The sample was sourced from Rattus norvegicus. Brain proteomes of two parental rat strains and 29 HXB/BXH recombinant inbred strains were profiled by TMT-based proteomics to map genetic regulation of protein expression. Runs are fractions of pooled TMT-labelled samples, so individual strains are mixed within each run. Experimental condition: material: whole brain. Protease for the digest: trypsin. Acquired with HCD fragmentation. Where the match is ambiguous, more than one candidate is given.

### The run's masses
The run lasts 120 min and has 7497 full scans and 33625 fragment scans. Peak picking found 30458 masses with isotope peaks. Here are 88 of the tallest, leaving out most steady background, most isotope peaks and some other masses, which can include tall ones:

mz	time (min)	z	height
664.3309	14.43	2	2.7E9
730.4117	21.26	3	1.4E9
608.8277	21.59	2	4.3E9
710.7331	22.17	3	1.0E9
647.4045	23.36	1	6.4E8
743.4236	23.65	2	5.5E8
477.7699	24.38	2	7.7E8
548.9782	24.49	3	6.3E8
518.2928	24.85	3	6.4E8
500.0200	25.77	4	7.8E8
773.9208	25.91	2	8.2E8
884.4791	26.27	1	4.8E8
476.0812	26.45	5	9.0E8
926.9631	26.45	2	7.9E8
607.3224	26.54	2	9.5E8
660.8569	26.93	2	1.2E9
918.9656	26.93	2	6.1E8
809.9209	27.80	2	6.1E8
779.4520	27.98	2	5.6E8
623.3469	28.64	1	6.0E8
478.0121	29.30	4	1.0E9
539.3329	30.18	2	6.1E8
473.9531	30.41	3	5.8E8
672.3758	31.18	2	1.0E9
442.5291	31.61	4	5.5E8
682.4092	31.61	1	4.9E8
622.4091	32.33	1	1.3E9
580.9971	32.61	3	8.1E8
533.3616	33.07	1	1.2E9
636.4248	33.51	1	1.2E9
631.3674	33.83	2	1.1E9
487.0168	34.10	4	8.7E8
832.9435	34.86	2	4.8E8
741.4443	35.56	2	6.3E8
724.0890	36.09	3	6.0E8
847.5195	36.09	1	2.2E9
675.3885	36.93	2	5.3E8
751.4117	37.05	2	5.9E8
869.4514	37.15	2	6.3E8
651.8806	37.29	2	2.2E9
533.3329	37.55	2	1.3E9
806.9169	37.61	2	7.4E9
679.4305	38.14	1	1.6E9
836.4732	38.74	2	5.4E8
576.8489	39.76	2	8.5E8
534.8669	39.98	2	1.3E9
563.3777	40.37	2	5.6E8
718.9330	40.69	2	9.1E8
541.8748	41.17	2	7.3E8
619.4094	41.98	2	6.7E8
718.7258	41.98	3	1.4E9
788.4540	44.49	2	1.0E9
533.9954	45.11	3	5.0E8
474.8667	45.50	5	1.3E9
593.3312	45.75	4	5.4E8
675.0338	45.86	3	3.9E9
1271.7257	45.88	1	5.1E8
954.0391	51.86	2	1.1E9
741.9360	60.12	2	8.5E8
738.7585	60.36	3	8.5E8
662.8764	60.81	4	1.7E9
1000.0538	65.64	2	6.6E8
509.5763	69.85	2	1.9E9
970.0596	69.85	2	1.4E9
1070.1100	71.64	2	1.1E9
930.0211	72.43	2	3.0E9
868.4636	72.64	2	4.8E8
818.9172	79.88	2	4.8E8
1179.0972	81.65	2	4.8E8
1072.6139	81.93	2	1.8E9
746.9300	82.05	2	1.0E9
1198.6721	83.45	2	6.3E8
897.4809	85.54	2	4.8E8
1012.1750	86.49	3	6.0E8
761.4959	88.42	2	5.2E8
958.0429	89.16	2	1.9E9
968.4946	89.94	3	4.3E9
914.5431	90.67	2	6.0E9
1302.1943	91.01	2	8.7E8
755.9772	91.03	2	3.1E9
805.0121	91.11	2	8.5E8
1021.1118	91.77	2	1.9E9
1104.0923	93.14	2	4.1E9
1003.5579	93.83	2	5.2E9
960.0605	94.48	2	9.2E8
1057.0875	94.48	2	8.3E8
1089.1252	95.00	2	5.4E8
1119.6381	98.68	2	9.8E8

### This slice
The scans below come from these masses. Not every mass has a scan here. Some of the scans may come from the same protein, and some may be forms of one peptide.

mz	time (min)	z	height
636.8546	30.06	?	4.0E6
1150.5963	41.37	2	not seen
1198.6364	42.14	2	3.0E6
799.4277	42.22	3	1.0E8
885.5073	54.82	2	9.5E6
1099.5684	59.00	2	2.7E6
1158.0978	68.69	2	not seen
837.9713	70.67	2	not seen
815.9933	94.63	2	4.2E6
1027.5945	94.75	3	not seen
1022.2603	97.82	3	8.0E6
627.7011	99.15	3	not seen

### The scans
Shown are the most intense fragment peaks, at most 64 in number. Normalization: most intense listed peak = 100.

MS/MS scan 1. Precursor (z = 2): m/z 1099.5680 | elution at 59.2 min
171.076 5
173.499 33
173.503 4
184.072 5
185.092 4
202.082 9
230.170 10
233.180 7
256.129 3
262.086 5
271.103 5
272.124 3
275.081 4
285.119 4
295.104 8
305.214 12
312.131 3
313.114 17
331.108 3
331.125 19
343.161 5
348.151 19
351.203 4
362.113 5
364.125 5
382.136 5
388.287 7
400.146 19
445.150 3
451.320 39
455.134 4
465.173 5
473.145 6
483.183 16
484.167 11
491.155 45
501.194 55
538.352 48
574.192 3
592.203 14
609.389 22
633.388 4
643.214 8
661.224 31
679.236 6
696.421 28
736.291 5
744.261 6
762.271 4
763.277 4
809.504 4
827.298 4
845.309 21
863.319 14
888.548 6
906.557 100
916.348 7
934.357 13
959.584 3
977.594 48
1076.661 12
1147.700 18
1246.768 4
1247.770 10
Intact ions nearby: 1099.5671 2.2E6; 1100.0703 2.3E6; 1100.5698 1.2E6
First choice: (+42.01)-SSNC(+57.02)TSTTAVAVAPLSASK(+304.21)
Probability correct: 0.99
Ion assignments: SN-H2O internal = 184.072 | SN internal = 202.082 | C(+57.02)T internal = 262.086 | NC(+57.02) internal = 275.081 | intact tag = 305.214 | b3-H2O = 313.114 | b3 = 331.125 | SNC(+57.02) internal = 362.113 | y1 = 451.320 | b4-H2O = 473.145 | b4 = 491.155 | y2 = 538.352 | b5-H2O = 574.192 | b5 = 592.203 | y3 = 609.389 | b6-H2O = 661.224 | b6 = 679.236 | y4 = 696.421 | b7-H2O = 762.271 | y5 = 809.504 | b8-H2O = 863.319 | y6-H2O = 888.548 | y6 = 906.557 | b9-H2O = 934.357 | y7-H2O = 959.584 | y7 = 977.594 | y8 = 1076.661 | y9 = 1147.700 | y10 = 1246.768

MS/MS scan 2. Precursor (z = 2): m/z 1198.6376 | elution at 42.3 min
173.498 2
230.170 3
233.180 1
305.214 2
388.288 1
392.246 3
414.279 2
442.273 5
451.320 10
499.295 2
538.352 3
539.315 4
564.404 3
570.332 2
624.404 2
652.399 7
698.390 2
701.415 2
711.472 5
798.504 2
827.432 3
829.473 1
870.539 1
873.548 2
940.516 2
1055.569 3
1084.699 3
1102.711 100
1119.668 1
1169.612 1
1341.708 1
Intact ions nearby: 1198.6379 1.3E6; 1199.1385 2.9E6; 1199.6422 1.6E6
First choice: (+304.21)-HGAGAEISTVNPEQYSK(+304.21)
Probability correct: 0.99
Ion assignments: intact tag = 305.214 | a1 = 414.279 | b1 = 442.273 | y1 = 451.320 | b2 = 499.295 | y2 = 538.352 | b3 = 570.332 | b5 = 698.390 | y3 = 701.415 | b6 = 827.432 | y4 = 829.473 | b7 = 940.516 | y6 = 1055.569 | y7 = 1169.612 | b11 = 1341.708

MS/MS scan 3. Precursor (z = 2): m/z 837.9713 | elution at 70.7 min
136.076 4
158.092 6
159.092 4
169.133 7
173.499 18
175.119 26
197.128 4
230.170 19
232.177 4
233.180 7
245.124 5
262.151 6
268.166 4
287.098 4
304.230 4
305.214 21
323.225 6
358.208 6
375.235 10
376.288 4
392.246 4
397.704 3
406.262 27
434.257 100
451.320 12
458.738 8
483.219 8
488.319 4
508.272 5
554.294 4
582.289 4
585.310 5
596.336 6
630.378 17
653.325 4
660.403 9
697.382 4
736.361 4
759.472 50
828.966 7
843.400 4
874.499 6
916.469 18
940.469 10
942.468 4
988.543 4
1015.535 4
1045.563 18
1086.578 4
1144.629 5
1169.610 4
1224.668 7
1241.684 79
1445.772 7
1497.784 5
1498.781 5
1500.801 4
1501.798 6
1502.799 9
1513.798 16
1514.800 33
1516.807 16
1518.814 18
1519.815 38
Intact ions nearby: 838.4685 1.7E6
First choice: (+304.21)-EPVGNDVATILSR
Probability correct: 0.99
Ion assignments: y1-NH3 = 158.092 | PV-CO internal = 169.133 | y1 = 175.119 | PV internal = 197.128 | y2-NH3 = 245.124 | y2 = 262.151 | GND internal = 287.098 | intact tag = 305.214 | y3-NH3 = 358.208 | y3 = 375.235 | a1 = 406.262 | b1 = 434.257 | PVGND internal = 483.219 | y4 = 488.319 | PVGNDV internal = 582.289 | b3 = 630.378 | y6 = 660.403 | y7 = 759.472 | precursor-H2O 2+ = 828.966 | y8 = 874.499 | b6 = 916.469 | y9 = 988.543 | b7 = 1015.535 | y10 = 1045.563 | b8 = 1086.578 | y11 = 1144.629 | b9-H2O = 1169.610 | y12-NH3 = 1224.668 | y12 = 1241.684

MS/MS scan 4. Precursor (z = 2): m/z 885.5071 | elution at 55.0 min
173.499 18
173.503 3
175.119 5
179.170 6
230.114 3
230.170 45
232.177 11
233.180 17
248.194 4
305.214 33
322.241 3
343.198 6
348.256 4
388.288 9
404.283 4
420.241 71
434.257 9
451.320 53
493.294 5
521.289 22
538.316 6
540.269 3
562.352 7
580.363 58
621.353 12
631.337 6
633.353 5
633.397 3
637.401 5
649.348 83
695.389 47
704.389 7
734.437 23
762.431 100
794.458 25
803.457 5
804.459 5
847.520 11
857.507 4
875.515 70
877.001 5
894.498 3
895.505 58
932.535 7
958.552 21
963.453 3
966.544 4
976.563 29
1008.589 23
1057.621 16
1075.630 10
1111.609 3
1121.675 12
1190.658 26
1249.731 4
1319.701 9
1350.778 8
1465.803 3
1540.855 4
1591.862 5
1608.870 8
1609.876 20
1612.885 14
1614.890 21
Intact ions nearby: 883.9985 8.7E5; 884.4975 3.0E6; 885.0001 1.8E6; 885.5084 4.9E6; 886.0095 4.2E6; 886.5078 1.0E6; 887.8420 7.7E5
First choice: (+304.21)-DTQLITVDEK(+304.21)
Probability correct: 0.99
Ion assignments: TQ internal = 230.114 | intact tag = 305.214 | TQL internal = 343.198 | b1 = 420.241 | y1 = 451.320 | a2 = 493.294 | b2 = 521.289 | y2-H2O = 562.352 | y2 = 580.363 | a3 = 621.353 | b3-H2O = 631.337 | b3 = 649.348 | y3 = 695.389 | a4 = 734.437 | b4 = 762.431 | y4 = 794.458 | a5 = 847.520 | b5-H2O = 857.507 | b5 = 875.515 | precursor-NH3 2+ = 877.001 | y5 = 895.505 | b6-H2O = 958.552 | b6 = 976.563 | y6 = 1008.589 | b7-H2O = 1057.621 | b7 = 1075.630 | y7 = 1121.675 | b8 = 1190.658 | y8 = 1249.731 | b9 = 1319.701 | y9 = 1350.778
Probable co-eluting peptide: (+304.21)-EAQAVAQEWK(+304.21), 2+, precursor 884.50. Ions: b3 = 633.353 | y2 = 637.401 | b4 = 704.389 | b5 = 803.457 | y4 = 894.498

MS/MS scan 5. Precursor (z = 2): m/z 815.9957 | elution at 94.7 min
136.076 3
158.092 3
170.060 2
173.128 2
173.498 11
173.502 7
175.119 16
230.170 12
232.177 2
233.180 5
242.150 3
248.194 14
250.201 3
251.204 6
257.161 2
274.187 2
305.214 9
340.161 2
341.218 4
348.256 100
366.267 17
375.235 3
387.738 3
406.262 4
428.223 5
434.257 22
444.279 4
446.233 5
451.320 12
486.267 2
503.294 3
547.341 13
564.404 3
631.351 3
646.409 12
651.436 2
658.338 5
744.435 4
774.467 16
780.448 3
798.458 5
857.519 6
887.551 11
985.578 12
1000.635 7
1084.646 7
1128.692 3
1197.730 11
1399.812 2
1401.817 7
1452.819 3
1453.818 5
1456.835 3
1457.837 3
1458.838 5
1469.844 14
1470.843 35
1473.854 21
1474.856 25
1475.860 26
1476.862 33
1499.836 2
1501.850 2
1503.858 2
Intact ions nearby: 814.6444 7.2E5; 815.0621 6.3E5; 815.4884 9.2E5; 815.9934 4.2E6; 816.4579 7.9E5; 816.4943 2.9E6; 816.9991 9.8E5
First choice: (+304.21)-ELVQLLQQTVR
Probability correct: 0.99
Ion assignments: y1-NH3 = 158.092 | y1 = 175.119 | y2-NH3 = 257.161 | y2 = 274.187 | intact tag = 305.214 | LVQ internal = 341.218 | y3 = 375.235 | a1 = 406.262 | b1 = 434.257 | y4-NH3 = 486.267 | y4 = 503.294 | b2 = 547.341 | y5 = 631.351 | b3 = 646.409 | y6 = 744.435 | b4 = 774.467 | y7 = 857.519 | b5 = 887.551 | y8 = 985.578 | b6 = 1000.635 | y9 = 1084.646 | b7 = 1128.692 | y10 = 1197.730

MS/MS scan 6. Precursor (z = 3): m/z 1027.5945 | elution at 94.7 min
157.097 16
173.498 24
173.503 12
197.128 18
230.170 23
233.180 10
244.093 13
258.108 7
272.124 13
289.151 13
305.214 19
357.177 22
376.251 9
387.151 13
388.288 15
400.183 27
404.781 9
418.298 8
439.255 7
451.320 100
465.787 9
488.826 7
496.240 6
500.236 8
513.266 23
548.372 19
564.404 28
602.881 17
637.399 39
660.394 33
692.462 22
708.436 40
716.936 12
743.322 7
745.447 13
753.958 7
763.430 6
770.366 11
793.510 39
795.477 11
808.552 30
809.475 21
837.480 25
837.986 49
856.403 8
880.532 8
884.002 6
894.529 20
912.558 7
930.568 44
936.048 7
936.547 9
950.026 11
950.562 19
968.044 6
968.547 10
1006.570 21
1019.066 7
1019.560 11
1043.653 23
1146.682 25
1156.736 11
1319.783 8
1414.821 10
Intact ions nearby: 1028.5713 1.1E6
First choice: (+304.21)-AK(+304.21)PALDDLGQGLM(+15.99)PVLEAWK(+304.21)
Probability correct: 0.99
Ion assignments: PV internal = 197.128 | intact tag = 305.214 | b1 = 376.251 | b2 2+ = 404.781 | PVLE internal = 439.255 | y1 = 451.320 | b4 2+ = 488.826 | b6 2+ = 602.881 | y2 = 637.399 | b7 2+ = 660.394 | y3 = 708.436 | b8 2+ = 716.936 | b9 2+ = 745.447 | b2 = 808.552 | b10 2+ = 809.475 | y4 = 837.480 | b11 2+ = 837.986 | b12 2+ = 894.529 | y5 = 950.562 | b13 2+ = 968.044 | b13 2+ iso1 = 968.547 | y7 = 1146.682 | b7 = 1319.783

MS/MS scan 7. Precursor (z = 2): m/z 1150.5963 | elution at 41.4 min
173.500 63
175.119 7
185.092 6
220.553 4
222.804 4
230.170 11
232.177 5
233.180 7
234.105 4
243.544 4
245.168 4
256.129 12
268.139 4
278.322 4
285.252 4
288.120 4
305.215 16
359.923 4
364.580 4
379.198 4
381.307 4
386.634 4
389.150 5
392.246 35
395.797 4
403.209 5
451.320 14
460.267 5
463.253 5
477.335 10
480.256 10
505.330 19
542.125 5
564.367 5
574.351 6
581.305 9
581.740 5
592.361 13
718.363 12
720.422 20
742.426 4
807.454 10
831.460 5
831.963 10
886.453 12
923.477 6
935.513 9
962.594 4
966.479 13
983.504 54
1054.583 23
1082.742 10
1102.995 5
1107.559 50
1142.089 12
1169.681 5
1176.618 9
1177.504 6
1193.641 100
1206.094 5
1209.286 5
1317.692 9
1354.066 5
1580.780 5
First choice: (+304.21)-SLSQSQGDPLPPAHTGTFR
Probability correct: 0.99
Ion assignments: y1 = 175.119 | intact tag = 305.215 | b1 = 392.246 | PPAH internal = 403.209 | a2 = 477.335 | y4 = 480.256 | b2 = 505.330 | a3 = 564.367 | b3-H2O = 574.351 | y5 = 581.305 | b3 = 592.361 | y6 = 718.363 | b4 = 720.422 | b5 = 807.454 | y8 = 886.453 | b6 = 935.513 | y9-NH3 = 966.479 | y9 = 983.504 | b8 = 1107.559 | precursor-NH3 2+ = 1142.089 | y11-NH3 = 1176.618 | y11 = 1193.641 | b10 = 1317.692 | y15 = 1580.780

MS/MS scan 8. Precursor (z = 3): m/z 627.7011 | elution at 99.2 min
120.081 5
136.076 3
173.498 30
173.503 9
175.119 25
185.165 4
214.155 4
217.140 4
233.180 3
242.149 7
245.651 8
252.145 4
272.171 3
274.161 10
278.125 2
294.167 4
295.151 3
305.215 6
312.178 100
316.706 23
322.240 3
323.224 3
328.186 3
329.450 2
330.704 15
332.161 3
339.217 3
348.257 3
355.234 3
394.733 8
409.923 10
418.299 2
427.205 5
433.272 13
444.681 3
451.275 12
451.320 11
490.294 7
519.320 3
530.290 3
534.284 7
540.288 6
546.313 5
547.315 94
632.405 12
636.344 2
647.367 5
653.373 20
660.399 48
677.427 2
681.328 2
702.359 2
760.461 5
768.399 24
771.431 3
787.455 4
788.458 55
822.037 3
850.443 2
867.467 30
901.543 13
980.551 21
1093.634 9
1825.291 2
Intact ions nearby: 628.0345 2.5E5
First choice: (+304.21)-QGGIQLLVDLLDHR
Probability correct: 0.99
Ion assignments: y1 = 175.119 | IQ-CO internal = 214.155 | IQ internal = 242.149 | y2-H2O = 294.167 | y2-NH3 = 295.151 | intact tag = 305.215 | y2 = 312.178 | LVD internal = 328.186 | IQL internal = 355.234 | y3 = 427.205 | b1 = 433.272 | b2 = 490.294 | a3 = 519.320 | b3-NH3 = 530.290 | y4 = 540.288 | b3 = 547.315 | a4 = 632.405 | y5-NH3 = 636.344 | y5 = 653.373 | b4 = 660.399 | a5 = 760.461 | y6 = 768.399 | b5-NH3 = 771.431 | b5 = 788.458 | y7-NH3 = 850.443 | y7 = 867.467 | b6 = 901.543 | y8 = 980.551 | y9 = 1093.634

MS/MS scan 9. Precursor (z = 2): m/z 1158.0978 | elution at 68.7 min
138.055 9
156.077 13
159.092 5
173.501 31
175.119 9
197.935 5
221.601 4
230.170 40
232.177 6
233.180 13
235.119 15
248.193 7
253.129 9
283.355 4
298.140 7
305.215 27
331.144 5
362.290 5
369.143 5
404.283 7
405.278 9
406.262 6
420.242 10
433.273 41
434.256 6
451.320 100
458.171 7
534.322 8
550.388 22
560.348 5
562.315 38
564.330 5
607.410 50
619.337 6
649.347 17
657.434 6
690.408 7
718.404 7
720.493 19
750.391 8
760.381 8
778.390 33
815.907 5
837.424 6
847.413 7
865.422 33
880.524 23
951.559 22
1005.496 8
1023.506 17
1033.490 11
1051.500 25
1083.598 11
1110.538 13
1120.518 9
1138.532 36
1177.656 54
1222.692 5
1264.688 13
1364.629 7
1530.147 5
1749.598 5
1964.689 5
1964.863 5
First choice: (+304.21)-QESESWSPEAC(+57.02)LGVK(+304.21)
Probability correct: 0.99
Ion assignments: immonium W = 159.092 | PEA internal = 298.140 | intact tag = 305.215 | C(+57.02)LG internal = 331.144 | a1 = 405.278 | b1 = 433.273 | y1 = 451.320 | PEAC(+57.02) internal = 458.171 | a2 = 534.322 | y2 = 550.388 | b2 = 562.315 | y3 = 607.410 | b3 = 649.347 | y4 = 720.493 | a4 = 750.391 | b4-H2O = 760.381 | b4 = 778.390 | a5 = 837.424 | b5-H2O = 847.413 | b5 = 865.422 | y5 = 880.524 | y6 = 951.559 | a6 = 1023.506 | b6-H2O = 1033.490 | b6 = 1051.500 | a7 = 1110.538 | b7-H2O = 1120.518 | b7 = 1138.532 | y8 = 1177.656 | y9 = 1264.688 | b9 = 1364.629

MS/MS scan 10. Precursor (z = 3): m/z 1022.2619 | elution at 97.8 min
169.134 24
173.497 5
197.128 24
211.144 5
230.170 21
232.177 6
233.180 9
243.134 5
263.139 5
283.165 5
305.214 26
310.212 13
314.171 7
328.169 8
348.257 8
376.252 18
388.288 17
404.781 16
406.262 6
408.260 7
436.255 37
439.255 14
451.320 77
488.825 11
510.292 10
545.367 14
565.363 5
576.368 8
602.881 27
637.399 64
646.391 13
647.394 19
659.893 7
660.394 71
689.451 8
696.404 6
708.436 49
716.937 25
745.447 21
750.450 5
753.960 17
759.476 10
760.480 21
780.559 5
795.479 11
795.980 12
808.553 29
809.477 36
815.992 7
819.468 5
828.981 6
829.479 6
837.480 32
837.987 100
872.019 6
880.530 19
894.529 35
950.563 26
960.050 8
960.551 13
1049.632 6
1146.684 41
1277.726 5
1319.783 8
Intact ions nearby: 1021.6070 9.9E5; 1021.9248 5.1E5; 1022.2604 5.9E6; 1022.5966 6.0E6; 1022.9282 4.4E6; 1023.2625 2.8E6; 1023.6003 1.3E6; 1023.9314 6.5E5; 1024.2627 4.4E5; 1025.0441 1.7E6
Compared with scan 6, this peptide measures about 16.00 Da lighter. The peaks in common include scan 6's b11 2+, b12 2+, y1, y2, y3, y4, y5 and y7. Shifted by that mass, divided by the ion's charge: scan 6's b13 2+ to 960.050.
First choice: (+304.21)-AK(+304.21)PALDDLGQGLMPVLEAWK(+304.21)
Probability correct: 0.99
Ion assignments: PV-CO internal = 169.134 | PV internal = 197.128 | LE internal = 243.134 | intact tag = 305.214 | PVL internal = 310.212 | LEA internal = 314.171 | MPV internal = 328.169 | a1 = 348.257 | b1 = 376.252 | b2 2+ = 404.781 | PVLE internal = 439.255 | y1 = 451.320 | b4 2+ = 488.825 | PVLEA internal = 510.292 | b5 2+ = 545.367 | b6 2+ = 602.881 | y2 = 637.399 | b7 2+ = 660.394 | y3 = 708.436 | b8 2+ = 716.937 | b9 2+ = 745.447 | a2 = 780.559 | b2 = 808.553 | b10 2+ = 809.477 | y4-H2O = 819.468 | b11-H2O 2+ = 828.981 | b11-NH3 2+ = 829.479 | y4 = 837.480 | b11 2+ = 837.987 | b12 2+ = 894.529 | y5 = 950.563 | b13 2+ = 960.050 | b13 2+ iso1 = 960.551 | y6 = 1049.632 | y7 = 1146.684 | y8 = 1277.726 | b7 = 1319.783

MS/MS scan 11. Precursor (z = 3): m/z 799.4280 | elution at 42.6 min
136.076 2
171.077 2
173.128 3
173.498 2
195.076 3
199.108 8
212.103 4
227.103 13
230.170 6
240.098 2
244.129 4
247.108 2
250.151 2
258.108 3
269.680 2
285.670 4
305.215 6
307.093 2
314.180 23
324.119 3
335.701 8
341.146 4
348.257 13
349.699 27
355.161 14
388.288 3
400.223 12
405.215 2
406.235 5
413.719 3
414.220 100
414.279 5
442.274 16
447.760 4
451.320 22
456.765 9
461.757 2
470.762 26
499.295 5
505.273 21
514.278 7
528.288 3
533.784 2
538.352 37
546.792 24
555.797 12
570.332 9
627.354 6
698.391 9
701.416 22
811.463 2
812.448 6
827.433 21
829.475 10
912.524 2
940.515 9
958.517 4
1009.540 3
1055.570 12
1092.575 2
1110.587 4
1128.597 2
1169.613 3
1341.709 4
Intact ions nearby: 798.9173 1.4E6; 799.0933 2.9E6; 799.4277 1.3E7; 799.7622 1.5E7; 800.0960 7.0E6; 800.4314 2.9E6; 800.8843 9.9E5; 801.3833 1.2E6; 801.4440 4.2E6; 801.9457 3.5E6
Same neutral mass as scan 2, at another charge and at about the same time. The peaks in common include scan 2's b7, b11, y1, y2, y3, y4, y6 and y7.
First choice: (+304.21)-HGAGAEISTVNPEQYSK(+304.21)
Probability correct: 0.99
Ion assignments: immonium Y = 136.076 | PE-CO internal = 199.108 | NP internal = 212.103 | PE internal = 227.103 | EQ-H2O internal = 240.098 | b2 2+ = 250.151 | EQ internal = 258.108 | y2 2+ = 269.680 | b3 2+ = 285.670 | intact tag = 305.215 | b4 2+ = 314.180 | NPE internal = 341.146 | b5 2+ = 349.699 | PEQ internal = 355.161 | b6-H2O 2+ = 405.215 | y4-H2O 2+ = 406.235 | b6 2+ = 414.220 | a1 = 414.279 | b1 = 442.274 | y1 = 451.320 | b7-H2O 2+ = 461.757 | b7 2+ = 470.762 | b2 = 499.295 | b8-H2O 2+ = 505.273 | b8 2+ = 514.278 | y6 2+ = 528.288 | y2 = 538.352 | b9-H2O 2+ = 555.797 | b3 = 570.332 | b4 = 627.354 | b5 = 698.391 | y3 = 701.416 | y4-H2O = 811.463 | y4-NH3 = 812.448 | b6 = 827.433 | y4 = 829.475 | a7 = 912.524 | b7 = 940.515 | y5 = 958.517 | b8-H2O = 1009.540 | y6 = 1055.570 | b9-H2O = 1110.587 | b9 = 1128.597 | y7 = 1169.613 | b11 = 1341.709

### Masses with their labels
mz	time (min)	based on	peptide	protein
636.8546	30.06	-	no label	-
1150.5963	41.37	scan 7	(+304.21)-SLSQSQGDPLPPAHTGTFR	Ctnnd2
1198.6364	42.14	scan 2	(+304.21)-HGAGAEISTVNPEQYSK(+304.21)	Pip4k2b (or a close relative)
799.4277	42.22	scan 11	(+304.21)-HGAGAEISTVNPEQYSK(+304.21)	Pip4k2b (or a close relative)
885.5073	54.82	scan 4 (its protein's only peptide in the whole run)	(+304.21)-DTQLITVDEK(+304.21)	Ndufs4 (rests on one peptide)
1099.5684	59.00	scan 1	(+42.01)-SSNC(+57.02)TSTTAVAVAPLSASK(+304.21)	Pip4k2b
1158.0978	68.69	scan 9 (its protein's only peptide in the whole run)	(+304.21)-QESESWSPEAC(+57.02)LGVK(+304.21)	Rabgef1 (rests on one peptide)
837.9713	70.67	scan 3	(+304.21)-EPVGNDVATILSR	Wasf3
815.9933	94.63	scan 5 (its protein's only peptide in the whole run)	(+304.21)-ELVQLLQQTVR	Tbc1d2b (rests on one peptide)
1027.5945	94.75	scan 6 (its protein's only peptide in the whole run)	(+304.21)-AK(+304.21)PALDDLGQGLM(+15.99)PVLEAWK(+304.21)	Apoa1 (rests on one peptide)
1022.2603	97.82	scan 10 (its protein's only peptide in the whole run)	(+304.21)-AK(+304.21)PALDDLGQGLMPVLEAWK(+304.21)	Apoa1 (rests on one peptide)
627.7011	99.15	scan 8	(+304.21)-QGGIQLLVDLLDHR	Ctnnd2

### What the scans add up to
- Scans 1, 2 and 11: 2 peptides of Phosphatidylinositol 5-phosphate 4-kinase type-2 beta (Pip4k2b, O88377). These scans cover residues 2-20 and 389-405 of its 416 residues. 1 of the peptides could also come from a close relative.
- Scans 7 and 8: 2 peptides of Catenin delta 2 (Ctnnd2, F1M787). These scans cover residues 433-451 and 588-601 of its 1247 residues.